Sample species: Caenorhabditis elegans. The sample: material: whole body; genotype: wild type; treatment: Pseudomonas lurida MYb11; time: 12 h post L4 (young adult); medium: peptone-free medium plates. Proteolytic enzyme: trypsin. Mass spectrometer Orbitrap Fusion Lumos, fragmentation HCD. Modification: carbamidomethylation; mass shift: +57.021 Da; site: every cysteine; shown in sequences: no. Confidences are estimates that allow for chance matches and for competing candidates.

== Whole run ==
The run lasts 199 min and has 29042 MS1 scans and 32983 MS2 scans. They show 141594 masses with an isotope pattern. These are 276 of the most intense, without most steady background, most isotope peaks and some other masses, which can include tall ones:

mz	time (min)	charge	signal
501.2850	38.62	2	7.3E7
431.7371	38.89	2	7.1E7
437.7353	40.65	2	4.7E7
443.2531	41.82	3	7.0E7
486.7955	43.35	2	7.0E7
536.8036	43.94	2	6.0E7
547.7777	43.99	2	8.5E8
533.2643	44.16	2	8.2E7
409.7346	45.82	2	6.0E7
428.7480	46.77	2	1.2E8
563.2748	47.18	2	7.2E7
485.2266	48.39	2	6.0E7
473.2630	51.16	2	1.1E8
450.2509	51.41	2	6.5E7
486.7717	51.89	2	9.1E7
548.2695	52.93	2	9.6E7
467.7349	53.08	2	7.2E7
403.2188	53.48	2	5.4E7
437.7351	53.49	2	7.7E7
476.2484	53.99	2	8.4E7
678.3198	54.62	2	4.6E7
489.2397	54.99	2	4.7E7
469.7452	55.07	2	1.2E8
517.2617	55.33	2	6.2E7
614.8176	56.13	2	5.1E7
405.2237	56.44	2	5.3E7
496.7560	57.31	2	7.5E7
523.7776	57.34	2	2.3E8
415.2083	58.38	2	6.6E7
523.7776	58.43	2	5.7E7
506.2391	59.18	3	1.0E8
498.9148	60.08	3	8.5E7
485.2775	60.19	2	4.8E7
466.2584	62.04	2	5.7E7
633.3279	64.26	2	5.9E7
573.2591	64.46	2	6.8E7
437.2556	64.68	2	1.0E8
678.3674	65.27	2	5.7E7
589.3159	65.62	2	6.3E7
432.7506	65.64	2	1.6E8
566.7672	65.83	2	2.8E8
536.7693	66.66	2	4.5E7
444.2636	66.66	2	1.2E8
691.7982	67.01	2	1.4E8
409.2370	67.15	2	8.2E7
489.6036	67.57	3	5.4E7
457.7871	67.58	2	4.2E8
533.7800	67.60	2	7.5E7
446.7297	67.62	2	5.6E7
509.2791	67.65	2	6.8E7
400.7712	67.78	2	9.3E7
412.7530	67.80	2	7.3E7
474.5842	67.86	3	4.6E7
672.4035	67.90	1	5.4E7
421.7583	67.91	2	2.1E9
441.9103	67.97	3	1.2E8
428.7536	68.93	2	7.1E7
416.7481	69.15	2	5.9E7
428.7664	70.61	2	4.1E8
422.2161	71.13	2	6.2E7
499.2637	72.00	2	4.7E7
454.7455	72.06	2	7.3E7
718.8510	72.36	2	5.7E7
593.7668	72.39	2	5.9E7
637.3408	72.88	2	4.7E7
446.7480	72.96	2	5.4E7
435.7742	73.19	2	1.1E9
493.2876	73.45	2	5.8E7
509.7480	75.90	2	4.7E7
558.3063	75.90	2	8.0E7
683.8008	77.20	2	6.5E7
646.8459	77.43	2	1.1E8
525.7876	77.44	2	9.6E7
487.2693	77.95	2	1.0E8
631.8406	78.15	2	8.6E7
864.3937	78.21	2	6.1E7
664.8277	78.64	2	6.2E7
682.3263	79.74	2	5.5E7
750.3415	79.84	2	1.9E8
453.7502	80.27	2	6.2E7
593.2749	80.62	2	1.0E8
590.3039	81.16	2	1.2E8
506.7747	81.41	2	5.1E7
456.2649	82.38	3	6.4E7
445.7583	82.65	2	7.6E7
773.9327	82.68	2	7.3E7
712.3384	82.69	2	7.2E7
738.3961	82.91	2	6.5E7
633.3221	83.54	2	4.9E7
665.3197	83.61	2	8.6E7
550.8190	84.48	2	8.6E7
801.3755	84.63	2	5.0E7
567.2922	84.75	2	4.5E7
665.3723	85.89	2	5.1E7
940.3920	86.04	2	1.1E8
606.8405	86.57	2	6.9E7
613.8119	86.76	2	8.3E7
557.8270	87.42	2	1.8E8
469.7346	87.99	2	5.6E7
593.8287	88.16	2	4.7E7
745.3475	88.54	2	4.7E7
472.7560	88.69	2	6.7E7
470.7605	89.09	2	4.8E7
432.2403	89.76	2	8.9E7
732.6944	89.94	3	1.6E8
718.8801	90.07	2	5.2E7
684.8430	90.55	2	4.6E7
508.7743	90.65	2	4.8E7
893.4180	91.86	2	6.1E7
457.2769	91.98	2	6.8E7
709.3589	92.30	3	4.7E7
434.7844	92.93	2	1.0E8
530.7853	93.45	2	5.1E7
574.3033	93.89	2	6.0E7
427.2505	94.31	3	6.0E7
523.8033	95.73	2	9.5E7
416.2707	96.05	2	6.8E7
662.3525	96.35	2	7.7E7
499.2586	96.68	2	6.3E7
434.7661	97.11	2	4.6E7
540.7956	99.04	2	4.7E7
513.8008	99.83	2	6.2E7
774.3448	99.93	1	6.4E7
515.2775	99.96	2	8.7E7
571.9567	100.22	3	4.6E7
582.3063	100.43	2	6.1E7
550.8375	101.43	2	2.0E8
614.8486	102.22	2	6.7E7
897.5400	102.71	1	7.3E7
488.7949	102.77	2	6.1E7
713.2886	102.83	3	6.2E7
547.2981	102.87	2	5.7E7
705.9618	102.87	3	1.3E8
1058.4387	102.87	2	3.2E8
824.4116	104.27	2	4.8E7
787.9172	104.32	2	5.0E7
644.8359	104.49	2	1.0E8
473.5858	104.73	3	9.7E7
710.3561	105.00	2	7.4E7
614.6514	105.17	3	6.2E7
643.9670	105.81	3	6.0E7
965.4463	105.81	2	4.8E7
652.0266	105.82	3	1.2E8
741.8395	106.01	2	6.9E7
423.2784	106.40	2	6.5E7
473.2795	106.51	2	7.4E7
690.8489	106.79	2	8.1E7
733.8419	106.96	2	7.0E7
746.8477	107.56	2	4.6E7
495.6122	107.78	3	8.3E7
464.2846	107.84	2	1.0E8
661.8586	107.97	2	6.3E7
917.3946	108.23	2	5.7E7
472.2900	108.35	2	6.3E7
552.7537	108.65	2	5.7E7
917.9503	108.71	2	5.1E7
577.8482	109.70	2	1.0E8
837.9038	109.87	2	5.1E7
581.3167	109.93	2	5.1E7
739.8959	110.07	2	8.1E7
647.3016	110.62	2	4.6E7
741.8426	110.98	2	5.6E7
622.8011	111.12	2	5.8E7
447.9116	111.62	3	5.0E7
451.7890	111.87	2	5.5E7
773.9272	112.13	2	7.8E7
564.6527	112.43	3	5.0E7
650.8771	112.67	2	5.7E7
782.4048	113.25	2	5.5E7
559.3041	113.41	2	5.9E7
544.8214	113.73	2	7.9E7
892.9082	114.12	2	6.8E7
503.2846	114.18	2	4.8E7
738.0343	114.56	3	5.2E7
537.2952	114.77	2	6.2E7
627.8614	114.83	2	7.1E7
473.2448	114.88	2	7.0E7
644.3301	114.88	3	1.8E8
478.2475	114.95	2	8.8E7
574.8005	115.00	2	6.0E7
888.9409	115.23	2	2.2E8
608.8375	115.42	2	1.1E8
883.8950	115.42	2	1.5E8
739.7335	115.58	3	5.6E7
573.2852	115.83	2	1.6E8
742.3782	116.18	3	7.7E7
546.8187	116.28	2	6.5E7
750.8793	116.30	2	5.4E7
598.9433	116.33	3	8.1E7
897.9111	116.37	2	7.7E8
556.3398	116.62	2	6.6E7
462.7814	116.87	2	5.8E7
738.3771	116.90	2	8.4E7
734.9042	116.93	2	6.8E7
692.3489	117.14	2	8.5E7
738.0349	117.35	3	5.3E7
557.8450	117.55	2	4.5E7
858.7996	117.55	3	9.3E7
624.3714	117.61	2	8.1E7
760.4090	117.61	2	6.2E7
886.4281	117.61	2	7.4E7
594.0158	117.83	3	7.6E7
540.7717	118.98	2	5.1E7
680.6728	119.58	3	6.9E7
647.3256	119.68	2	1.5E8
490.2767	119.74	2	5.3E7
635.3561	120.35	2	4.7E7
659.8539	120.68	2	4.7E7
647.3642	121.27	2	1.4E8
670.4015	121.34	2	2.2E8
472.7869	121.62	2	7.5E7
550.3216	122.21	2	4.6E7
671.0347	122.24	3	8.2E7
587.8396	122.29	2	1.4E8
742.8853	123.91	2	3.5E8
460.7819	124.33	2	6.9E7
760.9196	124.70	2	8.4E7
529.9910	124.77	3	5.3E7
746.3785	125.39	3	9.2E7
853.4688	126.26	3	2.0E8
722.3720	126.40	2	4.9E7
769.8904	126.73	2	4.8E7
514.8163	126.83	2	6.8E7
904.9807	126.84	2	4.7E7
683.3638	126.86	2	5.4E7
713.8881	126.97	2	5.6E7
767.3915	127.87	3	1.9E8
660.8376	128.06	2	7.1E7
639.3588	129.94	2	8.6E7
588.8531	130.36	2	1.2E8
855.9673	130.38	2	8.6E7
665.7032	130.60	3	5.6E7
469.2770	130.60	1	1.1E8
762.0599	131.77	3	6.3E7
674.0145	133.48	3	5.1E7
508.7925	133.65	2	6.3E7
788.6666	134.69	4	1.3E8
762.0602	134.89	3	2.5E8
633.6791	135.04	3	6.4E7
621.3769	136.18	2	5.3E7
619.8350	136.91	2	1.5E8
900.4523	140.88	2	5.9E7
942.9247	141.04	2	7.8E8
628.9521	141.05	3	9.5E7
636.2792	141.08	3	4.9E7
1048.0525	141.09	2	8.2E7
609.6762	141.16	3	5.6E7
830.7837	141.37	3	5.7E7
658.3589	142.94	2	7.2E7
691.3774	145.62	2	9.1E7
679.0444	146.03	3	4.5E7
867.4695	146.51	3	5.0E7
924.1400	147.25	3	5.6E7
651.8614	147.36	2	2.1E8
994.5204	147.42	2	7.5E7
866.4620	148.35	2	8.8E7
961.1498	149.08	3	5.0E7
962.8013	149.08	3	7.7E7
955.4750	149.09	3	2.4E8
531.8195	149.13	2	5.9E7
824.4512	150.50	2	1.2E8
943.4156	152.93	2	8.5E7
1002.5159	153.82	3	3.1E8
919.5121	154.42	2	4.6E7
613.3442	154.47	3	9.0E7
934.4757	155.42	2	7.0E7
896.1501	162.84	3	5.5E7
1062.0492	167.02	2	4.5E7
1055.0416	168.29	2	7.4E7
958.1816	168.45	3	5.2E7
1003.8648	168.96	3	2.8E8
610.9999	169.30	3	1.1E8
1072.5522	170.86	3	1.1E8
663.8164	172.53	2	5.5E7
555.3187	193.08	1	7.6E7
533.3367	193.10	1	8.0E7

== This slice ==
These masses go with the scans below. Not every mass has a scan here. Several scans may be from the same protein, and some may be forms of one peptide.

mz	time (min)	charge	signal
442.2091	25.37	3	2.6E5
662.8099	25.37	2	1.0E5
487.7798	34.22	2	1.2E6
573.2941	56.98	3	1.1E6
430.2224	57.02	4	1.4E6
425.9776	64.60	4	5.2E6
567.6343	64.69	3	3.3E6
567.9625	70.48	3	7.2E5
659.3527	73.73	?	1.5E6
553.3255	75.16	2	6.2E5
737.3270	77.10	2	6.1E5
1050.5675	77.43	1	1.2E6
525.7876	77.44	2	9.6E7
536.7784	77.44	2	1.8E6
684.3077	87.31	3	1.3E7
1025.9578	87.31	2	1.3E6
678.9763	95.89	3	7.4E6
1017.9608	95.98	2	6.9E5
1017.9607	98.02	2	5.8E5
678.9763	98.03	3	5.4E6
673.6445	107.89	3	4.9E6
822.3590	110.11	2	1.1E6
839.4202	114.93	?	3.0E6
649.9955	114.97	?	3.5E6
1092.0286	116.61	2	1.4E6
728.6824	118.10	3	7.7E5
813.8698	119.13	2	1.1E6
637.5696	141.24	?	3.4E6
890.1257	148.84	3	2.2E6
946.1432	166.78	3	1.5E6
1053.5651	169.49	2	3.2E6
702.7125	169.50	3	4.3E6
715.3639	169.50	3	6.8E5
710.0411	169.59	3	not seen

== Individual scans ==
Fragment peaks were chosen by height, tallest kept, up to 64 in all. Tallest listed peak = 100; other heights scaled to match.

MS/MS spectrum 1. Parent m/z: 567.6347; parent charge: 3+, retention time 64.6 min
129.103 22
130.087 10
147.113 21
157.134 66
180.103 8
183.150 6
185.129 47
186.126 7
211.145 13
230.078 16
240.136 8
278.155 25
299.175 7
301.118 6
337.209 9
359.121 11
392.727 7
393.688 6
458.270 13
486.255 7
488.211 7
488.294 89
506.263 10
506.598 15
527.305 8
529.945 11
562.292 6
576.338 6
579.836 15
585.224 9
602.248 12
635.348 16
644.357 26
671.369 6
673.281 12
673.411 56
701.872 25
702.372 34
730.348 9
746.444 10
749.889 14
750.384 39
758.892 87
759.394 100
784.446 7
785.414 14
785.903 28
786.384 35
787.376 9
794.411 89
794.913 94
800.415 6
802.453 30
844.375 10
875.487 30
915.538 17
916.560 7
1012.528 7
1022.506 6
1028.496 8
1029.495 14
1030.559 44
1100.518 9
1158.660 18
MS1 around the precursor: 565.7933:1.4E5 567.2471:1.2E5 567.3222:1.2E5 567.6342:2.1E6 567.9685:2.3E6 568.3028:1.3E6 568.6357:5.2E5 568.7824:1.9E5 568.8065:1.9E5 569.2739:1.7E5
Peptide: LANDEKDLEGKPLMK, probability 99%
Annotated peaks: {"129.103": "y1-H2O", "130.087": "y1-NH3", "147.113": "y1", "157.134": "a2", "183.150": "internal PL-CO", "185.129": "b2", "186.126": "internal GK", "211.145": "internal PL", "230.078": "internal ND", "278.155": "y2", "299.175": "b3", "301.118": "internal AND", "337.209": "y6²⁺", "359.121": "internal NDE", "392.727": "y7-H2O²⁺", "393.688": "b7²⁺", "458.270": "y8²⁺", "488.294": "y4", "506.263": "y13³⁺", "506.598": "y13³⁺ iso1", "529.945": "y14³⁺", "579.836": "y10²⁺", "635.348": "y11-H2O²⁺", "644.357": "y11²⁺", "673.411": "y6", "701.872": "y12²⁺", "702.372": "y12²⁺ iso1", "749.889": "y13-H2O²⁺", "750.384": "y13-NH3²⁺", "758.892": "y13²⁺", "759.394": "y13²⁺ iso1", "784.446": "y7-H2O", "785.903": "y14-NH3²⁺", "794.411": "y14²⁺", "794.913": "y14²⁺ iso1", "802.453": "y7", "915.538": "y8", "1028.496": "b9", "1030.559": "y9", "1158.660": "y10"}

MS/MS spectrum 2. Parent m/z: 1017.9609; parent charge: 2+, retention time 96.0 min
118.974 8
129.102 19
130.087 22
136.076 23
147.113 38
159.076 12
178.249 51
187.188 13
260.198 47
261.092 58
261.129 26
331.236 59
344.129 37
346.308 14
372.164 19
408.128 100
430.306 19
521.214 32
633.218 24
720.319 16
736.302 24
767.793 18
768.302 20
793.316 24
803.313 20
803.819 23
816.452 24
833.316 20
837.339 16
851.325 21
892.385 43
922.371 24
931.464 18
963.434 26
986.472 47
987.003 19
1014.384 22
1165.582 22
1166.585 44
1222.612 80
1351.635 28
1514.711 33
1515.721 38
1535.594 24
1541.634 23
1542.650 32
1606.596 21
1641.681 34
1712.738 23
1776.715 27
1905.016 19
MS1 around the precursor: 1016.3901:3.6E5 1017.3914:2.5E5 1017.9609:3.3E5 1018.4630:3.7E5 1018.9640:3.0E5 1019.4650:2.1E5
Peptide: MEM(+15.99)LYEGPHDDEAAVAIK, probability 98%
Annotated peaks: {"129.102": "y1-H2O", "130.087": "y1-NH3", "136.076": "imm Y", "147.113": "y1", "260.198": "y2", "261.092": "b2", "261.129": "internal M(+15.99)L", "331.236": "y3", "344.129": "b3-CH4SO", "408.128": "b3", "430.306": "y4", "521.214": "b4", "767.793": "b13²⁺", "803.313": "b14²⁺", "803.819": "b14²⁺ iso1", "816.452": "y8", "931.464": "y9", "1165.582": "y11", "1222.612": "y12", "1351.635": "y13", "1514.711": "y14", "1515.721": "y14 iso1", "1541.634": "b14-CH4SO", "1542.650": "b14-CH4SO iso1"}

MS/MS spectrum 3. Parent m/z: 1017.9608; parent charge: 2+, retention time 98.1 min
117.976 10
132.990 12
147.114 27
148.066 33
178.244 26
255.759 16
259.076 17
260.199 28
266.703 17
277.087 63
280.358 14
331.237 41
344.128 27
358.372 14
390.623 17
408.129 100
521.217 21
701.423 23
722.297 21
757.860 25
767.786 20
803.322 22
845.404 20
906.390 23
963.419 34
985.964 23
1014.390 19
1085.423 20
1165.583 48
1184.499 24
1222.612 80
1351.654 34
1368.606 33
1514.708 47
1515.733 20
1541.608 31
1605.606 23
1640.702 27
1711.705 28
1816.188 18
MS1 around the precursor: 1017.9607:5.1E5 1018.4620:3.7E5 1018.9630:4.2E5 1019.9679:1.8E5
The same precursor as scan 2, but 2 min later. A modification may sit on another residue here, which would move the fragments between the two sites. Shared peaks include that scan's b14²⁺, y1, y2, y3, y11, y12, y13 and y14.
Peptide: M(+15.99)EMLYEGPHDDEAAVAIK, probability 99%
Annotated peaks: {"147.114": "y1", "259.076": "b2-H2O", "260.199": "y2", "277.087": "b2", "331.237": "y3", "344.128": "b3-CH4SO", "408.129": "b3", "521.217": "b4", "701.423": "y7", "757.860": "y14²⁺", "767.786": "b13²⁺", "803.322": "b14²⁺", "985.964": "precursor-CH4SO²⁺", "1165.583": "y11", "1222.612": "y12", "1351.654": "y13", "1514.708": "y14", "1605.606": "b14", "1640.702": "b15-CH4SO"}

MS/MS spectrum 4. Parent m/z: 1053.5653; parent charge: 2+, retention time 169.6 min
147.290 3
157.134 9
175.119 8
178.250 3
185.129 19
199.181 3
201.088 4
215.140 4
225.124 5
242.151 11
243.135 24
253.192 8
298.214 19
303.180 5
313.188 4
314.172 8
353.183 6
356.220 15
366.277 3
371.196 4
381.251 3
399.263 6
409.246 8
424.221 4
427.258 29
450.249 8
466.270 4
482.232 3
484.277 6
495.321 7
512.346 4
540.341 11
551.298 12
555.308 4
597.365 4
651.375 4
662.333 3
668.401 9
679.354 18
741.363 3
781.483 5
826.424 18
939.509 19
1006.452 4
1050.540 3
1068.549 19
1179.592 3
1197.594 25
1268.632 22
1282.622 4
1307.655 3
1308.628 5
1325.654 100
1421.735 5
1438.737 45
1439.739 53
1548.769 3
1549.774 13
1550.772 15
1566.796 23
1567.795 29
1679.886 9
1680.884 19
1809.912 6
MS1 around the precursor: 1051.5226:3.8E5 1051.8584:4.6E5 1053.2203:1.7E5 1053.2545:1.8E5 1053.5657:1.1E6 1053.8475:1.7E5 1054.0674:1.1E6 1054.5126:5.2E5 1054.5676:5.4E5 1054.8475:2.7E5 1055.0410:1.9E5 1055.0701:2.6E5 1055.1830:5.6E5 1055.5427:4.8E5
Peptide: ALLELQLGAEELFQTFQR, probability 99%
Annotated peaks: {"157.134": "a2", "175.119": "y1", "185.129": "b2", "201.088": "internal AE", "215.140": "internal LE-CO", "225.124": "internal LE-H2O", "242.151": "internal LQ", "243.135": "internal LE", "298.214": "b3", "303.180": "y2", "353.183": "internal ELQ-H2O", "356.220": "internal LLE", "371.196": "internal ELQ", "399.263": "a4", "409.246": "b4-H2O", "427.258": "b4", "450.249": "y3", "484.277": "internal LELQ", "512.346": "a5", "540.341": "b5", "551.298": "y4", "651.375": "b6-NH3", "662.333": "y5-NH3", "668.401": "b6", "679.354": "y5", "781.483": "b7", "826.424": "y6", "939.509": "y7", "1050.540": "y8-H2O", "1068.549": "y8", "1179.592": "y9-H2O", "1197.594": "y9", "1268.632": "y10", "1308.628": "y11-NH3", "1325.654": "y11", "1438.737": "y12", "1439.739": "y12 iso1", "1549.774": "y13-NH3", "1550.772": "y13-NH3 iso1", "1566.796": "y13", "1567.795": "y13 iso1", "1679.886": "y14"}

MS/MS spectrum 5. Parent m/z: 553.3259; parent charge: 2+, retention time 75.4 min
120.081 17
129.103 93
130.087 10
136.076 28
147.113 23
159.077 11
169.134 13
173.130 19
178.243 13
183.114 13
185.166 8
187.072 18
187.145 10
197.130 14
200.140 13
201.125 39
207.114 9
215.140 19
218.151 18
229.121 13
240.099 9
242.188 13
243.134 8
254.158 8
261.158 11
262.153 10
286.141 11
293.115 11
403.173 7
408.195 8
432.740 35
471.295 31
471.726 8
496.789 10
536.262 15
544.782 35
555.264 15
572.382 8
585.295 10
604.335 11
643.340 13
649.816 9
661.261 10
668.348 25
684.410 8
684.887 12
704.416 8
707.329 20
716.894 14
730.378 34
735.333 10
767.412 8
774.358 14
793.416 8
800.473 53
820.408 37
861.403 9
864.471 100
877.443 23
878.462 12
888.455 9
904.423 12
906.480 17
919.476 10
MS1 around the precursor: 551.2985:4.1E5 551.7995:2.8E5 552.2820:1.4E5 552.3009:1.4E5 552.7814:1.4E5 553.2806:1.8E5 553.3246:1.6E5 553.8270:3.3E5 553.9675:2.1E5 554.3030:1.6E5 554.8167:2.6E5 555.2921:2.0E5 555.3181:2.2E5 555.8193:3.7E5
Peptide: IKPVLFM(+15.99)NK, probability 99%
Annotated peaks: {"120.081": "imm F", "129.103": "y1-H2O", "130.087": "y1-NH3", "147.113": "y1", "242.188": "b2", "261.158": "y2", "408.195": "y3", "432.740": "y7²⁺", "496.789": "y8²⁺", "555.264": "y4", "668.348": "y5", "767.412": "y6", "800.473": "y7-CH4SO", "864.471": "y7"}

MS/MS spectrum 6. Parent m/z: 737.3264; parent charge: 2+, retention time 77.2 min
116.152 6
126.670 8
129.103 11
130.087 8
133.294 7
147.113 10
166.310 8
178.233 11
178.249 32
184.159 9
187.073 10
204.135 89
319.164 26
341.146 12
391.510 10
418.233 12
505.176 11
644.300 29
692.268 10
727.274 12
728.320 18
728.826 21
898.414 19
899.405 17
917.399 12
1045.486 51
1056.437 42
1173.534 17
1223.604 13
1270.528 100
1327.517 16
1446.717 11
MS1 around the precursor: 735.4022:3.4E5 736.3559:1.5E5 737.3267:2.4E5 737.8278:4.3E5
Peptide: GENQFETVEVDGK and a sodium ion in place of a proton (+21.982 Da), position not fixed by the fragments, probability 90%
Annotated peaks: {"129.103": "y1-H2O", "130.087": "y1-NH3", "147.113": "y1", "187.073": "b2", "204.135": "y2", "319.164": "y3", "418.233": "y4", "644.300": "y11²⁺", "727.274": "b6", "728.320": "precursor-H2O²⁺", "728.826": "precursor-NH3²⁺", "898.414": "y8", "1045.486": "y9", "1056.437": "b9", "1173.534": "y10", "1270.528": "b11"}

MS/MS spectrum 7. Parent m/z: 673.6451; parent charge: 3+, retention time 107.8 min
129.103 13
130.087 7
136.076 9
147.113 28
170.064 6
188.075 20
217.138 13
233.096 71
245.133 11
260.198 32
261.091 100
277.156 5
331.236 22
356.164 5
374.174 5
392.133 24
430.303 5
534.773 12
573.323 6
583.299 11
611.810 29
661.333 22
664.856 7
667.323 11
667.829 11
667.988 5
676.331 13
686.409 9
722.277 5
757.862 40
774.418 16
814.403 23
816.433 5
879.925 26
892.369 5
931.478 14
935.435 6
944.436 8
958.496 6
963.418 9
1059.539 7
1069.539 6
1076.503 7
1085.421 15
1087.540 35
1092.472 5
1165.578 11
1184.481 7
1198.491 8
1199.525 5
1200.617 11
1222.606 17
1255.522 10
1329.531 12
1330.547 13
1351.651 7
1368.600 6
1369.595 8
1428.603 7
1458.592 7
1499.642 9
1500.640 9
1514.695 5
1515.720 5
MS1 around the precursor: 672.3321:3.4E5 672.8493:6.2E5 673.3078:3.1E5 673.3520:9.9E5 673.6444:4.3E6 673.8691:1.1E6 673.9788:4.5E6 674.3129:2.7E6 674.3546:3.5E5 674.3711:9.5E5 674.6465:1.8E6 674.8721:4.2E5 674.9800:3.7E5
Against scan 3, the neutral mass is about 15.99 Da lighter. Shared peaks include scan 3's y1, y2, y3, y11, y12, y13 and y14²⁺. Moved by the same mass: that scan's b2 to 261.091, b3 to 392.133.
Peptide: MEMLYEGPHDDEAAVAIK, probability 99%
Annotated peaks: {"129.103": "y1-H2O", "130.087": "y1-NH3", "136.076": "imm Y", "147.113": "y1", "217.138": "internal ML-CO", "233.096": "a2", "245.133": "internal ML", "260.198": "y2", "261.091": "b2", "277.156": "internal LY", "331.236": "y3", "356.164": "internal EML-H2O", "374.174": "internal EML", "392.133": "b3", "430.303": "y4", "534.773": "y10²⁺", "583.299": "y11²⁺", "611.810": "y12²⁺", "667.323": "y13-H2O²⁺", "667.829": "y13-H2O²⁺ iso1", "676.331": "y13²⁺", "757.862": "y14²⁺", "814.403": "y15²⁺", "879.925": "y16²⁺", "931.478": "y9", "935.435": "y17-H2O²⁺", "944.436": "y17²⁺", "1165.578": "y11", "1222.606": "y12", "1351.651": "y13"}

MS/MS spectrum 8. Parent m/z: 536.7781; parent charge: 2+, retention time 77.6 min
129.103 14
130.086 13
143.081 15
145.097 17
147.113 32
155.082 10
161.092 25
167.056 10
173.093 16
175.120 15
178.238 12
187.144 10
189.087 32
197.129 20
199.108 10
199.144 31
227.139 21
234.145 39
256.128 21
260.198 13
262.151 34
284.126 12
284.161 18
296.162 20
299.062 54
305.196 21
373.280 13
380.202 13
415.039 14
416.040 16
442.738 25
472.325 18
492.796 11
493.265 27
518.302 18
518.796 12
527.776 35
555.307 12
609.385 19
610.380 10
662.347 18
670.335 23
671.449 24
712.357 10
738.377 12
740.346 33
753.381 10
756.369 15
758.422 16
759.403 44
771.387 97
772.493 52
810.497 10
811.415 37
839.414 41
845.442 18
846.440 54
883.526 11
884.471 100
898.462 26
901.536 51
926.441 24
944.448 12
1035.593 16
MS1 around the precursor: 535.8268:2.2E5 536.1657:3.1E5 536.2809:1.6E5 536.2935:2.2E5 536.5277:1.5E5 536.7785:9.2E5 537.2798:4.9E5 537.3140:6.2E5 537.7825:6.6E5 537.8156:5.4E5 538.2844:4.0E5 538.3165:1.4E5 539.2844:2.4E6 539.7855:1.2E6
Peptide: STLTDSLVSK with a sodium ion in place of a proton (+21.982 Da) (unlocalised), probability 90%
Annotated peaks: {"129.103": "y1-H2O", "130.086": "y1-NH3", "147.113": "y1", "161.092": "a2", "189.087": "b2", "234.145": "y2", "284.161": "b3-H2O", "442.738": "y8²⁺", "493.265": "y9²⁺", "527.776": "precursor-H2O²⁺", "670.335": "y6", "740.346": "b7", "753.381": "y7-H2O", "771.387": "y7", "811.415": "a8", "839.414": "b8", "884.471": "y8", "926.441": "b9"}

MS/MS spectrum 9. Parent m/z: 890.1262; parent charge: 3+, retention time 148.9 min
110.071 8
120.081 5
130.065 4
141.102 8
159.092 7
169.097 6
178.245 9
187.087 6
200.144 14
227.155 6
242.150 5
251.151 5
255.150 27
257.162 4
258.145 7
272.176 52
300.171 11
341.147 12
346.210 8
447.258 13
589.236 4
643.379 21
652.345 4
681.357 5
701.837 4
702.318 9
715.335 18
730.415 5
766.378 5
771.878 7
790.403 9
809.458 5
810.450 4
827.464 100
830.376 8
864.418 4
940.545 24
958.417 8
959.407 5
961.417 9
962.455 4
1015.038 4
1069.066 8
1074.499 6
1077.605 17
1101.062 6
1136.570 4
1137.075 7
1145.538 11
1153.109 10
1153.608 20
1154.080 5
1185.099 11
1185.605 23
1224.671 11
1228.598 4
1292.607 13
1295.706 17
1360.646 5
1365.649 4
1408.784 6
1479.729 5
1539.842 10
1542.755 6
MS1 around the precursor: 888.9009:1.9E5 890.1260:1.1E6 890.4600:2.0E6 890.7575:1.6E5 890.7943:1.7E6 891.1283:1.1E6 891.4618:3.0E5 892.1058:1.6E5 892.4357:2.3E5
Peptide: WLPAGDTM(+15.99)LQMIAFHLPSPVTAQK, probability 90%; alternatively WLPAGDTMLQM(+15.99)IAFHLPSPVTAQK, probability 10%
Too few site-determining ions to place the modification firmly.
Annotated peaks (first sequence): {"110.071": "imm H", "120.081": "imm F", "141.102": "internal PA-CO", "159.092": "imm W", "169.097": "internal PA", "242.150": "internal LQ", "251.151": "internal HL", "257.162": "y2-H2O", "258.145": "y2-NH3", "272.176": "a2", "300.171": "b2", "341.147": "internal PAGD", "346.210": "y3", "447.258": "y4", "643.379": "y6", "730.415": "y7", "790.403": "y22³⁺", "809.458": "y8-H2O", "827.464": "y8", "940.545": "y9", "1015.038": "y18²⁺", "1069.066": "y20-CH4SO²⁺", "1077.605": "y10", "1101.062": "y20²⁺", "1136.570": "y21²⁺", "1137.075": "y21²⁺ iso1", "1153.109": "y22-CH4SO²⁺", "1153.608": "y22-CH4SO²⁺ iso1", "1185.099": "y22²⁺", "1185.605": "y22²⁺ iso1", "1224.671": "y11", "1295.706": "y12", "1408.784": "y13", "1539.842": "y14"}

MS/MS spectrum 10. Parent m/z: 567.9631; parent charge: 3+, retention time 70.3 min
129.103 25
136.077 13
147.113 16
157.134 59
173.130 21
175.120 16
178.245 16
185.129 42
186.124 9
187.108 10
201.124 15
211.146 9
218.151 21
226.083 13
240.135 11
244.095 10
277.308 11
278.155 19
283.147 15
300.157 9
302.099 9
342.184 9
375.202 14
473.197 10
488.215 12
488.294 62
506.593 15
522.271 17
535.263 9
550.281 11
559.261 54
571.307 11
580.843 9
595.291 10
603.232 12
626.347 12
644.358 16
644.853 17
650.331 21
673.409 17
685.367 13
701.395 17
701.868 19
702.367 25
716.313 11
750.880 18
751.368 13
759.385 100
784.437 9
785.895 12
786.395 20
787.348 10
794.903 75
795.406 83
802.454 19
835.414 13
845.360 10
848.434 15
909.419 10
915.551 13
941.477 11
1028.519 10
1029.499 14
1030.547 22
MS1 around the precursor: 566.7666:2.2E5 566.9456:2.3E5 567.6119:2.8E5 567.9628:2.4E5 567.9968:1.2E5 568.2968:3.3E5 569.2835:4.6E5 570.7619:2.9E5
Compared with scan 1, the neutral mass is about 0.99 Da heavier. The peaks in common include that scan's b2, y1, y2, y4, y6, y7, y11²⁺ and y12²⁺. Shifted by that mass, divided by the ion's charge: scan 1's b3 to 300.157, y13²⁺ to 759.385, y13³⁺ to 506.593, y14²⁺ to 794.903.
Peptide: LAN(+0.98)DEKDLEGKPLMK, probability 99%
Annotated peaks: {"129.103": "y1-H2O", "147.113": "y1", "157.134": "a2", "185.129": "b2", "186.124": "internal GK", "211.146": "internal PL", "278.155": "y2", "300.157": "b3", "302.099": "internal AN(+0.98)D", "342.184": "internal PLM", "488.294": "y4", "506.593": "y13³⁺", "644.358": "y11²⁺", "673.409": "y6", "701.868": "y12²⁺", "702.367": "y12²⁺ iso1", "750.880": "y13-NH3²⁺", "759.385": "y13²⁺", "784.437": "y7-H2O", "785.895": "y14-H2O²⁺", "786.395": "y14-NH3²⁺", "787.348": "b7", "794.903": "y14²⁺", "795.406": "y14²⁺ iso1", "802.454": "y7"}

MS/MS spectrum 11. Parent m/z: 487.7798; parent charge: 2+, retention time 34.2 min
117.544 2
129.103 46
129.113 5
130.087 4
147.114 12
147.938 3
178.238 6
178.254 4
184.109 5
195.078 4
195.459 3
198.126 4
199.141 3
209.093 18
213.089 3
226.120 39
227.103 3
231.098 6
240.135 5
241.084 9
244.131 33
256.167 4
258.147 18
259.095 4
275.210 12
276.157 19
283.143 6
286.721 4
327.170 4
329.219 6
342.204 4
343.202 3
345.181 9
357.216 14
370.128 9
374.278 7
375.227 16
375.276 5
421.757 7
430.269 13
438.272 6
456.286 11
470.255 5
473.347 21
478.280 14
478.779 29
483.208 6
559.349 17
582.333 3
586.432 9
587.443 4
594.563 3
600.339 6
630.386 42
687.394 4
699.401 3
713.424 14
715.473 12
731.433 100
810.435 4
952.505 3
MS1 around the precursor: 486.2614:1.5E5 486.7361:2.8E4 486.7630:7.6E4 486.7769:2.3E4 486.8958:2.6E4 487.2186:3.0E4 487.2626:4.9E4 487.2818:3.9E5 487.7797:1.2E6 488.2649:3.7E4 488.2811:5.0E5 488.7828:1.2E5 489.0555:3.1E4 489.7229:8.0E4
Peptide: DKTAALVEK, probability 99%
Annotated peaks: {"129.103": "y1-H2O", "130.087": "y1-NH3", "147.114": "y1", "226.120": "b2-H2O", "227.103": "b2-NH3", "244.131": "b2", "256.167": "internal AAL", "258.147": "y2-H2O", "276.157": "y2", "327.170": "b3-H2O", "342.204": "internal LVE", "345.181": "b3", "357.216": "y3-H2O", "375.227": "y3", "421.757": "y8-NH3²⁺", "430.269": "y8²⁺", "478.779": "precursor-H2O²⁺", "559.349": "y5", "582.333": "b6-H2O", "600.339": "b6", "630.386": "y6", "713.424": "y7-H2O", "731.433": "y7", "810.435": "b8-H2O"}
Likely interfering peptide: EEEIVVKK, charge 2, m/z 487.28; its peaks: b2 259.095, y2 275.210, y3 374.278, y4 473.347, y5 586.432, y6 715.473

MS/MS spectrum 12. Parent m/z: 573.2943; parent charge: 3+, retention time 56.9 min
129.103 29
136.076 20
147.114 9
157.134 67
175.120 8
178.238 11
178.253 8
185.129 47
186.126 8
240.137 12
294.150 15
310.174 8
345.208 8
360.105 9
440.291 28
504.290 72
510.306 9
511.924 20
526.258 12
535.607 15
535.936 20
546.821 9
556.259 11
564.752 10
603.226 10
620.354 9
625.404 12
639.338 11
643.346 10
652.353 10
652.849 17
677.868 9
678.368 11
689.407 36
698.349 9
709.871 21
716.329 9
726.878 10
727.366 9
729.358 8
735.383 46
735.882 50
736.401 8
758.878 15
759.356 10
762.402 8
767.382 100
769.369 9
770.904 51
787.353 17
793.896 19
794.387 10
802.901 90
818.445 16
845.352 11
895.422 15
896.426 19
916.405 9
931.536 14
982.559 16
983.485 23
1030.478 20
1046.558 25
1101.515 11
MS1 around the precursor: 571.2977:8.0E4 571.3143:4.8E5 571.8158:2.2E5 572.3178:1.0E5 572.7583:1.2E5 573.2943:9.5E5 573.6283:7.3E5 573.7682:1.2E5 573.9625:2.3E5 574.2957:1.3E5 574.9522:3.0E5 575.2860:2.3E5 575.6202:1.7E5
Relative to scan 10, the neutral mass is about 15.99 Da heavier. Recurring here: scan 10's b2, b7 and y1. Moved by the same mass, divided by the ion's charge: scan 10's y2 to 294.150, y4 to 504.290, y6 to 689.407, y7 to 818.445, y11²⁺ to 652.353.
Peptide: LAN(+0.98)DEKDLEGKPLM(+15.99)K, probability 98%
Annotated peaks: {"129.103": "y1-H2O", "147.114": "y1", "157.134": "a2", "185.129": "b2", "186.126": "internal GK", "294.150": "y2", "345.208": "y6²⁺", "360.105": "internal N(+0.98)DE", "440.291": "y4-CH4SO", "504.290": "y4", "511.924": "y13³⁺", "535.607": "y14³⁺", "535.936": "y14³⁺ iso1", "620.354": "y11-CH4SO²⁺", "625.404": "y6-CH4SO", "643.346": "y11-H2O²⁺", "652.353": "y11²⁺", "677.868": "y12-CH4SO²⁺", "678.368": "y12-CH4SO²⁺ iso1", "689.407": "y6", "709.871": "y12²⁺", "735.383": "y13-CH4SO²⁺", "735.882": "y13-CH4SO²⁺ iso1", "759.356": "a7", "767.382": "y13²⁺", "770.904": "y14-CH4SO²⁺", "787.353": "b7", "793.896": "y14-H2O²⁺", "794.387": "y14-NH3²⁺", "802.901": "y14²⁺", "818.445": "y7", "931.536": "y8", "982.559": "y9-CH4SO", "1046.558": "y9"}

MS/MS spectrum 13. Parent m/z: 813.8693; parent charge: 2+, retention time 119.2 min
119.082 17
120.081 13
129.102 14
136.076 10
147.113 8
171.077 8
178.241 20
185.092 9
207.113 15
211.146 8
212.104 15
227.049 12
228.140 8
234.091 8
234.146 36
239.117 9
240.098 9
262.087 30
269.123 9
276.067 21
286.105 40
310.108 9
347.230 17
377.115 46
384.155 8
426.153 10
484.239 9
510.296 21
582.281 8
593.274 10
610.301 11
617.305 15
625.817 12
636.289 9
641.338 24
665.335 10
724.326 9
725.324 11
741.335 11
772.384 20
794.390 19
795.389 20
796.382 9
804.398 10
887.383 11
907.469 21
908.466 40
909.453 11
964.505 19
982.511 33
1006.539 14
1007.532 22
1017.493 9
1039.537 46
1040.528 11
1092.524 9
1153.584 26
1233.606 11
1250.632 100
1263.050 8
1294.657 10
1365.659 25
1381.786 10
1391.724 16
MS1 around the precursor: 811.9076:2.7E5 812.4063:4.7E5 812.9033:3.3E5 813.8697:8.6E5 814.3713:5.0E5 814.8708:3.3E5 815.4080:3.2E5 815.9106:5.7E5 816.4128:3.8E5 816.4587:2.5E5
Peptide: TCDPNGPLMMYISK, probability 99%
Annotated peaks: {"129.102": "y1-H2O", "136.076": "imm Y", "147.113": "y1", "211.146": "internal PL", "212.104": "internal PN", "234.091": "a2", "234.146": "y2", "262.087": "b2", "269.123": "internal PNG", "276.067": "internal CD", "347.230": "y3", "377.115": "b3", "384.155": "internal DPNG", "426.153": "internal MMY", "510.296": "y4", "610.301": "internal PNGPLM", "617.305": "y11-NH3²⁺", "625.817": "y11²⁺", "636.289": "internal PLMMY", "641.338": "y5", "772.384": "y6", "964.505": "y8-H2O", "982.511": "y8", "1039.537": "y9", "1153.584": "y10", "1233.606": "y11-NH3", "1250.632": "y11", "1365.659": "y12"}

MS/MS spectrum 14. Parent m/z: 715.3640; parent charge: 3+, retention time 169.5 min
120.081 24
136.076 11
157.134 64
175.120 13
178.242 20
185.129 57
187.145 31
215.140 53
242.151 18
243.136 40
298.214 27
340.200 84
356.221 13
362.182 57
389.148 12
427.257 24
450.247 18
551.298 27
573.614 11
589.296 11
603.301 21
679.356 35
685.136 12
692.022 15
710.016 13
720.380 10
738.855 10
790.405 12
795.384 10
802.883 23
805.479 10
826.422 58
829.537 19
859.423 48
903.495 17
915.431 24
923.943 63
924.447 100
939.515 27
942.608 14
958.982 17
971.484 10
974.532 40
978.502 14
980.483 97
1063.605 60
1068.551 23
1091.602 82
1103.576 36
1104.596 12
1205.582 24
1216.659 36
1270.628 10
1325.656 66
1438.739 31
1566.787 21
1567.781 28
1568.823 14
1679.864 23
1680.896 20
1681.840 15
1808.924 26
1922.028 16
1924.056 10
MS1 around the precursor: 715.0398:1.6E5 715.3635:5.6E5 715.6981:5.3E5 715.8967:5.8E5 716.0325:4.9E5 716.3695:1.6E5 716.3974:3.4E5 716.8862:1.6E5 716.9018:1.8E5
Compared with scan 4, this peptide measures about 37.95 Da heavier. Recurring here: scan 4's y5, y6, y7, y8, y11, y12, y13 and y14.
Peptide: ALLELQLGAEELFQTFQR with a potassium ion in place of a proton (+37.956 Da) (unlocalised), probability 90%
Annotated peaks: {"120.081": "imm F", "157.134": "a2", "175.120": "y1", "185.129": "b2", "215.140": "internal EL-CO", "242.151": "internal LQ", "243.136": "internal EL", "298.214": "b3", "450.247": "y3", "551.298": "y4", "679.356": "y5", "826.422": "y6", "915.431": "y15-NH3²⁺", "923.943": "y15²⁺", "924.447": "y15²⁺ iso1", "939.515": "y7", "971.484": "y16-H2O²⁺", "980.483": "y16²⁺", "1068.551": "y8", "1205.582": "b11", "1325.656": "y11", "1438.739": "y12", "1566.787": "y13", "1567.781": "y13 iso1", "1679.864": "y14"}

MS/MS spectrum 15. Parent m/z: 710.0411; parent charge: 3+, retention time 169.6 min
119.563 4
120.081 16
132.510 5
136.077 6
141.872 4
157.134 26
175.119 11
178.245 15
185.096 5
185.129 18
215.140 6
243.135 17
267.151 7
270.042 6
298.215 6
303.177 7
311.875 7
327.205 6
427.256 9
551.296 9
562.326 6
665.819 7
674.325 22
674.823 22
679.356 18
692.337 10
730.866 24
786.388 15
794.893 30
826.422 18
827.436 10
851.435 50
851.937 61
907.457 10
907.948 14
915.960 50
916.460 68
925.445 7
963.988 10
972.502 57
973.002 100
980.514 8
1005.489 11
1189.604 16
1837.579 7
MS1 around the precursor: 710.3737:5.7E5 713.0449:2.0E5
Relative to scan 4, the neutral mass is about 21.99 Da heavier. Recurring here: that scan's b2, b3, b4, y1, y2, y4, y5 and y6.
Peptide: ALLELQLGAEELFQTFQR + a sodium ion in place of a proton (+21.982 Da) (site open), probability 90%
Annotated peaks: {"120.081": "imm F", "157.134": "a2", "175.119": "y1", "185.129": "b2", "215.140": "internal LE-CO", "243.135": "internal LE", "298.215": "b3", "303.177": "y2", "427.256": "b4", "551.296": "y4", "674.325": "y11²⁺", "674.823": "y11²⁺ iso1", "679.356": "y5", "730.866": "y12²⁺", "786.388": "y13-NH3²⁺", "794.893": "y13²⁺", "826.422": "y6", "851.435": "y14²⁺", "851.937": "y14²⁺ iso1", "907.457": "y15-NH3²⁺", "915.960": "y15²⁺", "916.460": "y15²⁺ iso1", "963.988": "y16-NH3²⁺", "972.502": "y16²⁺", "973.002": "y16²⁺ iso1", "1189.604": "b11"}

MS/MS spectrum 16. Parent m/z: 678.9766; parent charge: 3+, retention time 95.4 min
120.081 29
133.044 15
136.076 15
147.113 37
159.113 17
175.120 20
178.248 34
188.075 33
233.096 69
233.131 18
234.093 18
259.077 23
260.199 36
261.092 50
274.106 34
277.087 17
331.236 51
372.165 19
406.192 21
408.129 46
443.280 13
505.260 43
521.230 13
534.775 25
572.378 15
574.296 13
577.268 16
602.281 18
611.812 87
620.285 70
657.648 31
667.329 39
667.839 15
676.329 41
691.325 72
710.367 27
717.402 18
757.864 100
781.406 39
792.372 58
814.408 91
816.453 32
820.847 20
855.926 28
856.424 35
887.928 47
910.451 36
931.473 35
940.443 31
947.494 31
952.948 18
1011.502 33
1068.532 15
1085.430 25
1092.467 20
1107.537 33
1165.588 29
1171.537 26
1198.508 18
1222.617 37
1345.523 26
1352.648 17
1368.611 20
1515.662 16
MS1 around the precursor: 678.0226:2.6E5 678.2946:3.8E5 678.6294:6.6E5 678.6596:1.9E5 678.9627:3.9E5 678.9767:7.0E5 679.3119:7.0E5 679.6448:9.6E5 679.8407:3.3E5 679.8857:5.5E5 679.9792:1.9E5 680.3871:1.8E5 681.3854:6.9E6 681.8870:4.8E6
The same neutral mass as scan 2, at another charge. Recurring here: scan 2's b3, y1, y2, y3, y8, y9, y11 and y12.
Peptide: MEM(+15.99)LYEGPHDDEAAVAIK, probability 90%; alternatively M(+15.99)EMLYEGPHDDEAAVAIK, probability 5%
Too few site-determining ions to place the modification firmly.
Annotated peaks (first sequence): {"136.076": "imm Y", "147.113": "y1", "233.096": "a2", "259.077": "internal EM(+15.99)-H2O", "260.199": "y2", "261.092": "b2", "277.087": "internal EM(+15.99)", "331.236": "y3", "408.129": "b3", "534.775": "y10²⁺", "572.378": "y6", "574.296": "y11-H2O²⁺", "611.812": "y12²⁺", "657.648": "precursor-CH4SO³⁺", "667.329": "y13-H2O²⁺", "676.329": "y13²⁺", "757.864": "y14²⁺", "814.408": "y15²⁺", "816.453": "y8", "855.926": "y16-CH4SO²⁺", "856.424": "y16-CH4SO²⁺ iso1", "887.928": "y16²⁺", "931.473": "y9", "1068.532": "y10", "1165.588": "y11", "1222.617": "y12"}
Likely interfering peptide: TGDLGGTGTCSSFTADVCAR, charge 3, m/z 678.30; its peaks: y1 175.120, b3 274.106, y3 406.192, y4 505.260, b7 602.281, y5 620.285, y6 691.325, y7 792.372

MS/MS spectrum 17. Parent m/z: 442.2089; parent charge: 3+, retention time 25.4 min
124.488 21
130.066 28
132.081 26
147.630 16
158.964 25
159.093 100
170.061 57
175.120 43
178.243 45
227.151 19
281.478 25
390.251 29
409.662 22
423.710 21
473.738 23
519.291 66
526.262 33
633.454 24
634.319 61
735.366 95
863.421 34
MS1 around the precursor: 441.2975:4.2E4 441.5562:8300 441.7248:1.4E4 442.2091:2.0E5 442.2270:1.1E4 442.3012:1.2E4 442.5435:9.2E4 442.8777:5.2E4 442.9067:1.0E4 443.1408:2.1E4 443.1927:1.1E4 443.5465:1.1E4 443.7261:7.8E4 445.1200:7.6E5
Peptide: WSSTQTDESKR, probability 99%
Annotated peaks: {"159.093": "imm W", "175.120": "y1", "390.251": "y3", "473.738": "y8-H2O²⁺", "519.291": "y4", "526.262": "y9²⁺", "634.319": "y5", "735.366": "y6", "863.421": "y7"}

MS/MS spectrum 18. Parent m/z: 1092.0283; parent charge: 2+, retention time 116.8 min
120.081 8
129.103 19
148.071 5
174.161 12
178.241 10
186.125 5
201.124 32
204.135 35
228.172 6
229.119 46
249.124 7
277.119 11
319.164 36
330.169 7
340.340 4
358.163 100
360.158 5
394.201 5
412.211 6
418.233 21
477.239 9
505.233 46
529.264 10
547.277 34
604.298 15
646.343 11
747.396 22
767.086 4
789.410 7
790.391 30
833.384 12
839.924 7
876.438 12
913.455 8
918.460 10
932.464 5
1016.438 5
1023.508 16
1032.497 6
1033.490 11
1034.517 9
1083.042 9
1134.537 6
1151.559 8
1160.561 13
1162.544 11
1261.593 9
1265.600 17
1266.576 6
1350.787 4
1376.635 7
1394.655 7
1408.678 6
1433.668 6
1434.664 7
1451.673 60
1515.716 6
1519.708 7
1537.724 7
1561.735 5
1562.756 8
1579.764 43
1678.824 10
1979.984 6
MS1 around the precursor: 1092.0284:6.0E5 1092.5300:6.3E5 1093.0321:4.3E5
Relative to scan 6, the neutral mass is about 709.40 Da heavier. The peaks in common include scan 6's y2, y3 and y4.
Peptide: DLEFVKGENQFETVEVDGK, probability 99%
Annotated peaks: {"120.081": "imm F", "129.103": "y1-H2O", "186.125": "y2-H2O", "201.124": "a2", "204.135": "y2", "228.172": "internal VK", "229.119": "b2", "249.124": "internal EF-CO", "277.119": "internal EF", "319.164": "y3", "330.169": "a3", "358.163": "b3", "418.233": "y4", "477.239": "a4", "505.233": "b4", "529.264": "y5-H2O", "547.277": "y5", "604.298": "b5", "646.343": "y6", "747.396": "y7", "789.410": "b7", "790.391": "y14²⁺", "839.924": "y15²⁺", "876.438": "y8", "913.455": "y16²⁺", "918.460": "b8", "1023.508": "y9", "1032.497": "b9", "1034.517": "y18²⁺", "1083.042": "precursor-H2O²⁺", "1134.537": "y10-NH3", "1151.559": "y10", "1160.561": "b10", "1265.600": "y11", "1376.635": "y12-H2O", "1394.655": "y12", "1433.668": "y13-H2O", "1434.664": "y13-NH3", "1451.673": "y13", "1519.708": "b13-H2O", "1537.724": "b13", "1561.735": "y14-H2O", "1562.756": "y14-NH3", "1579.764": "y14", "1678.824": "y15"}

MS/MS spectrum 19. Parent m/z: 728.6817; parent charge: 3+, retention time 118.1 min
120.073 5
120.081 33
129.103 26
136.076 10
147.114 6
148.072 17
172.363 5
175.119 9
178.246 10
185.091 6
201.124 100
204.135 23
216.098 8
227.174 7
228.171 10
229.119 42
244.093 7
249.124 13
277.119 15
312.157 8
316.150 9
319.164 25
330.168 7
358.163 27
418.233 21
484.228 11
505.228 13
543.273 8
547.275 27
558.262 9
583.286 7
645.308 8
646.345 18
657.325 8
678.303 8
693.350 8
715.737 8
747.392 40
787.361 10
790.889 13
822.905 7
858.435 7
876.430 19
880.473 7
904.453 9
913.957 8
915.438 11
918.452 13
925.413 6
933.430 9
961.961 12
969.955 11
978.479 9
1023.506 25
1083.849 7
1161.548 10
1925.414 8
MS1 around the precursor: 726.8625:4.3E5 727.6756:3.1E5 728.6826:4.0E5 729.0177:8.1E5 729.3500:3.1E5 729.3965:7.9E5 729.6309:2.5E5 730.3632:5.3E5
Relative to scan 18, the neutral mass is about 0.98 Da heavier. Recurring here: scan 18's y2, y3, y4, y5, y6, y7, y8 and y9. Shifted by that mass, divided by the ion's charge: that scan's b10 to 1161.548, y14²⁺ to 790.889, y16²⁺ to 913.957.
Peptide: DLEFVKGEN(+0.98)QFETVEVDGK, probability 90%; alternatively DLEFVKGENQ(+0.98)FETVEVDGK, probability 10%
Too few site-determining ions to place the modification firmly.
Annotated peaks (first sequence): {"120.081": "imm F", "129.103": "y1-H2O", "147.114": "y1", "201.124": "a2", "204.135": "y2", "216.098": "internal N(+0.98)Q-CO", "228.171": "internal VK", "229.119": "b2", "244.093": "internal N(+0.98)Q", "249.124": "internal EF-CO", "277.119": "internal EF", "319.164": "y3", "330.168": "a3", "358.163": "b3", "418.233": "y4", "505.228": "b4", "547.275": "y5", "646.345": "y6", "747.392": "y7", "790.889": "y14²⁺", "858.435": "y8-H2O", "876.430": "y8", "913.957": "y16²⁺", "918.452": "b8", "969.955": "y17-NH3²⁺", "978.479": "y17²⁺", "1023.506": "y9", "1161.548": "b10"}

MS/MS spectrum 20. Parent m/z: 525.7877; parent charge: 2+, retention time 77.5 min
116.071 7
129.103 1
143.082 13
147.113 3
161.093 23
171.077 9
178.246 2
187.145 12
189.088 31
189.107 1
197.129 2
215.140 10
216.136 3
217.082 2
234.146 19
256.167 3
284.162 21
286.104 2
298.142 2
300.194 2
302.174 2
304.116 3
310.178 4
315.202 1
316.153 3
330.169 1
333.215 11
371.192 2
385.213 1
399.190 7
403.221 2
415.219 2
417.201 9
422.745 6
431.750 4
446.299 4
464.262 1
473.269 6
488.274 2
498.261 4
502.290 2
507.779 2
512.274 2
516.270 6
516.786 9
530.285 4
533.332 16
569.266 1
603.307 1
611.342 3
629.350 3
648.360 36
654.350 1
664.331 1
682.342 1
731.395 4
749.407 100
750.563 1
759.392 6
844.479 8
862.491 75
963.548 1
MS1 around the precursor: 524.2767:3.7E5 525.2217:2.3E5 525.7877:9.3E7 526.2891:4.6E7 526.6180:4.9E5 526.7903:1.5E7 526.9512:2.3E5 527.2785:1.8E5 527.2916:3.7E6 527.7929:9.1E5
Compared with scan 8, the neutral mass is about 21.98 Da lighter. The peaks in common include scan 8's b2, y1 and y2. Moved by the same mass, divided by the ion's charge: scan 8's y6 to 648.360, y7 to 749.407, y8 to 862.491, y8²⁺ to 431.750.
Peptide: STLTDSLVSK, probability 99%
Annotated peaks: {"129.103": "y1-H2O", "147.113": "y1", "161.093": "a2", "171.077": "b2-H2O", "187.145": "internal TL-CO", "189.088": "b2", "197.129": "internal TL-H2O", "215.140": "internal TL", "216.136": "y2-H2O", "217.082": "internal TD", "234.146": "y2", "284.162": "b3-H2O", "286.104": "internal TDS-H2O", "298.142": "internal DSL-H2O", "300.194": "internal SLV", "302.174": "b3", "304.116": "internal TDS", "315.202": "y3-H2O", "316.153": "internal DSL", "330.169": "internal LTD", "333.215": "y3", "385.213": "b4-H2O", "403.221": "b4", "415.219": "internal DSLV", "417.201": "internal LTDS", "422.745": "y8-H2O²⁺", "431.750": "y8²⁺", "446.299": "y4", "473.269": "y9-H2O²⁺", "516.786": "precursor-H2O²⁺", "533.332": "y5", "648.360": "y6", "731.395": "y7-H2O", "749.407": "y7", "844.479": "y8-H2O", "862.491": "y8", "963.548": "y9"}

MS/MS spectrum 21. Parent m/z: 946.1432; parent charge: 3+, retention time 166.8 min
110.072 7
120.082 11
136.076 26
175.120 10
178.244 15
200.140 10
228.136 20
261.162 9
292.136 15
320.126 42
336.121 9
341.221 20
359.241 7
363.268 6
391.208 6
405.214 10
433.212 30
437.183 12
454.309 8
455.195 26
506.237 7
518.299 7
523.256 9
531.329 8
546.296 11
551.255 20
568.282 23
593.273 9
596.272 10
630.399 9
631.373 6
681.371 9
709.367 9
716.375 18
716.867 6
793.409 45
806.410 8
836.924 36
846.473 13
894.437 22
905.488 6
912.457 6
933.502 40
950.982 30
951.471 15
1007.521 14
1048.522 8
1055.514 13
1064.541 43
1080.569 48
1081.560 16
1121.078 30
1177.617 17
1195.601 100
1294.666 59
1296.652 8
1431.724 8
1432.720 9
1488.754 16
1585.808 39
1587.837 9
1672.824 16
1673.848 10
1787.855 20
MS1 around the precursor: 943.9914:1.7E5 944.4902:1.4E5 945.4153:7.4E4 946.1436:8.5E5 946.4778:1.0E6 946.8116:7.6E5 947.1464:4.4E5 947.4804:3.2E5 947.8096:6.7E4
Peptide: YN(+0.98)GFLINLIDSPGHVDFSSEVTAALR, probability 98%
Annotated peaks: {"110.072": "imm H", "120.082": "imm F", "136.076": "imm Y", "175.120": "y1", "200.140": "internal IN-CO", "228.136": "internal IN", "261.162": "internal FL", "320.126": "internal N(+0.98)GF", "336.121": "b3", "341.221": "internal LIN", "359.241": "y3", "391.208": "internal PGHV", "433.212": "internal N(+0.98)GFL", "506.237": "internal PGHVD", "531.329": "y5", "568.282": "a5", "596.272": "b5", "630.399": "y6", "709.367": "b6", "716.375": "y13²⁺", "793.409": "y15²⁺", "836.924": "y16²⁺", "846.473": "y8", "894.437": "y17²⁺", "933.502": "y9", "950.982": "y18²⁺", "1007.521": "y19²⁺", "1064.541": "y20²⁺", "1080.569": "y10", "1121.078": "y21²⁺", "1177.617": "y22²⁺", "1195.601": "y11", "1294.666": "y12", "1431.724": "y13", "1432.720": "y13 iso1", "1488.754": "y14", "1585.808": "y15", "1672.824": "y16", "1787.855": "y17"}

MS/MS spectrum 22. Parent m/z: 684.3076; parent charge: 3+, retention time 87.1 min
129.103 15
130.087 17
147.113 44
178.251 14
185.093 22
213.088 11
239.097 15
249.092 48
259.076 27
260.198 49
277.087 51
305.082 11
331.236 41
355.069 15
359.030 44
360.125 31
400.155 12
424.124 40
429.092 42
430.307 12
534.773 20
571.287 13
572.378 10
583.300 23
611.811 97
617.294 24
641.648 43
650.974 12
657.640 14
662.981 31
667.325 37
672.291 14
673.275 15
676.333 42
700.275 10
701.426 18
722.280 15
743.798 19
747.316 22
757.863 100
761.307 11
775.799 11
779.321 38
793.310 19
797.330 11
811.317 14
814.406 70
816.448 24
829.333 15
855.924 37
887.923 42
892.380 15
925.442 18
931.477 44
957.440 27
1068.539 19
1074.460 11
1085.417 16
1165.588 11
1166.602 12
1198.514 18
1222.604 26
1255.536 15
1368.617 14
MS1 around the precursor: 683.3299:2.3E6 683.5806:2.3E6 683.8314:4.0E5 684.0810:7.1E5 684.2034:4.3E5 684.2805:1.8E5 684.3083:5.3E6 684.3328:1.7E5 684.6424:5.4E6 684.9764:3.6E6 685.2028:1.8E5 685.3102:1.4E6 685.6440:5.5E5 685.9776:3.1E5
Against scan 16, this peptide measures about 15.99 Da heavier. The peaks in common include that scan's y10²⁺, y11, y12, y12²⁺, y13²⁺, y14²⁺, y15²⁺ and y16²⁺. Shifted by that mass: that scan's b2 to 277.087, b3 to 424.124.
Peptide: M(+15.99)EM(+15.99)LYEGPHDDEAAVAIK, probability 99%
Annotated peaks: {"129.103": "y1-H2O", "130.087": "y1-NH3", "147.113": "y1", "213.088": "b2-CH4SO", "249.092": "a2", "259.076": "b2-H2O", "260.198": "y2", "277.087": "b2", "331.236": "y3", "360.125": "b3-CH4SO", "424.124": "b3", "430.307": "y4", "534.773": "y10²⁺", "572.378": "y6", "583.300": "y11²⁺", "611.811": "y12²⁺", "662.981": "precursor-CH4SO³⁺", "667.325": "y13-H2O²⁺", "676.333": "y13²⁺", "700.275": "b5", "701.426": "y7", "757.863": "y14²⁺", "775.799": "b13²⁺", "811.317": "b14²⁺", "814.406": "y15²⁺", "816.448": "y8", "855.924": "y16-CH4SO²⁺", "887.923": "y16²⁺", "931.477": "y9", "1068.539": "y10", "1165.588": "y11", "1222.604": "y12"}

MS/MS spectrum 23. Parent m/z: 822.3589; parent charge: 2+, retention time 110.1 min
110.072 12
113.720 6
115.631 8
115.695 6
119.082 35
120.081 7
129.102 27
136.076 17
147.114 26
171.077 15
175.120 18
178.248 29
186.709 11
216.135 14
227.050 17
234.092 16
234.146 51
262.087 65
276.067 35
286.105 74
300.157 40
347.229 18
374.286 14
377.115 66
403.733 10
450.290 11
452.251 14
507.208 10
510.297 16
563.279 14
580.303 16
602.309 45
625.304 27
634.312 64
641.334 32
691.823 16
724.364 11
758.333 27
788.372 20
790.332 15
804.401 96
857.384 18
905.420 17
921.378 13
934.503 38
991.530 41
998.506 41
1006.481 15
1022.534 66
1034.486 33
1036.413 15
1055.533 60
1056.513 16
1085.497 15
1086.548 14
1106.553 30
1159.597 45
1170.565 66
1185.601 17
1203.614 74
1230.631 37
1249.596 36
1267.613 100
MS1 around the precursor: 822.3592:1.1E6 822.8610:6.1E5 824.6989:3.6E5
Relative to scan 13, the neutral mass is about 16.98 Da heavier. Shared peaks include that scan's b2, b3, y1, y2, y3, y4 and y5. Shifted by that mass, divided by the ion's charge: scan 13's y10 to 1170.565, y11 to 1267.613, y11²⁺ to 634.312.
Peptide: TCDPN(+0.98)GPLM(+15.99)MYISK, probability 90%; alternatively TCDPN(+0.98)GPLMM(+15.99)YISK, probability 5%
Too few site-determining ions to place the modification firmly.
Annotated peaks (first sequence): {"129.102": "y1-H2O", "136.076": "imm Y", "147.114": "y1", "216.135": "y2-H2O", "234.092": "a2", "234.146": "y2", "262.087": "b2", "347.229": "y3", "377.115": "b3", "510.297": "y4", "602.309": "y11-CH4SO²⁺", "625.304": "y11-H2O²⁺", "634.312": "y11²⁺", "641.334": "y5", "691.823": "y12²⁺", "788.372": "y6", "991.530": "y9-CH4SO", "998.506": "y8", "1055.533": "y9", "1106.553": "y10-CH4SO", "1170.565": "y10", "1203.614": "y11-CH4SO", "1249.596": "y11-H2O", "1267.613": "y11"}

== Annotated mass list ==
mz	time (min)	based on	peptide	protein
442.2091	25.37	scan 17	WSSTQTDESKR	eef-2
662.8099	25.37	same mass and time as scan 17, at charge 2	WSSTQTDESKR	eef-2
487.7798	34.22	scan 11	DKTAALVEK	eef-2
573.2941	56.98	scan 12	LAN(+0.98)DEKDLEGKPLM(+15.99)K	eef-2
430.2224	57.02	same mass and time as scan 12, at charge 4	LAN(+0.98)DEKDLEGKPLM(+15.99)K	eef-2
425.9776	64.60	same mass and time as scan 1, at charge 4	LANDEKDLEGKPLMK	eef-2
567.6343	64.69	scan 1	LANDEKDLEGKPLMK	eef-2
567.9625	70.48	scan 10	LAN(+0.98)DEKDLEGKPLMK	eef-2
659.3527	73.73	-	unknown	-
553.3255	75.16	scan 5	IKPVLFM(+15.99)NK	eef-2
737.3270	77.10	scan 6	GENQFETVEVDGK and a sodium ion in place of a proton (+21.982 Da), position not fixed by the fragments	eef-2
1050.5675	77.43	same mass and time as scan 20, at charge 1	STLTDSLVSK	eef-2
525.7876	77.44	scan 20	STLTDSLVSK	eef-2
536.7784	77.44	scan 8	STLTDSLVSK and a sodium ion in place of a proton (+21.982 Da), position not fixed by the fragments	eef-2
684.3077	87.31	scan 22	M(+15.99)EM(+15.99)LYEGPHDDEAAVAIK	eef-2
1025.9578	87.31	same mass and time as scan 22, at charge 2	M(+15.99)EM(+15.99)LYEGPHDDEAAVAIK	eef-2
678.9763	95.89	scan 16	MEM(+15.99)LYEGPHDDEAAVAIK (site uncertain)	eef-2
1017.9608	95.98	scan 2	MEM(+15.99)LYEGPHDDEAAVAIK	eef-2
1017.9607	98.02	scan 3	M(+15.99)EMLYEGPHDDEAAVAIK	eef-2
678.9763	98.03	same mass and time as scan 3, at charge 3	M(+15.99)EMLYEGPHDDEAAVAIK	eef-2
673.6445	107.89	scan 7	MEMLYEGPHDDEAAVAIK	eef-2
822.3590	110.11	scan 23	TCDPN(+0.98)GPLM(+15.99)MYISK (site uncertain)	eef-2
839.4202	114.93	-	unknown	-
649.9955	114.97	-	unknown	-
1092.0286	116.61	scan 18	DLEFVKGENQFETVEVDGK	eef-2
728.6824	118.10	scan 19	DLEFVKGEN(+0.98)QFETVEVDGK (site uncertain)	eef-2
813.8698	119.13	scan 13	TCDPNGPLMMYISK	eef-2
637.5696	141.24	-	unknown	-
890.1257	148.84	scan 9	WLPAGDTM(+15.99)LQMIAFHLPSPVTAQK (site uncertain)	eef-2
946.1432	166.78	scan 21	YN(+0.98)GFLINLIDSPGHVDFSSEVTAALR	eef-2
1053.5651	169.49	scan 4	ALLELQLGAEELFQTFQR	eef-2
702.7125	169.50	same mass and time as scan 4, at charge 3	ALLELQLGAEELFQTFQR	eef-2
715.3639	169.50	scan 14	ALLELQLGAEELFQTFQR plus a potassium ion in place of a proton (+37.956 Da), site not determined	eef-2
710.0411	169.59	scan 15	ALLELQLGAEELFQTFQR with a sodium ion in place of a proton (+21.982 Da) (unlocalised)	eef-2

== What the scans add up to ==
- Scans 1, 2, 3, 4, 5, 6, 7, 8, 9, 10, 11, 12, 13, 14, 15, 16, 17, 18, 19, 20, 21, 22 and 23: 12 peptides of Elongation factor 2 (eef-2, P29691). These scans cover residues 33-42, 85-103, 107-132, 163-171, 175-192, 271-281, 304-312, 317-331, 337-360 and 363-394 of its 852 residues.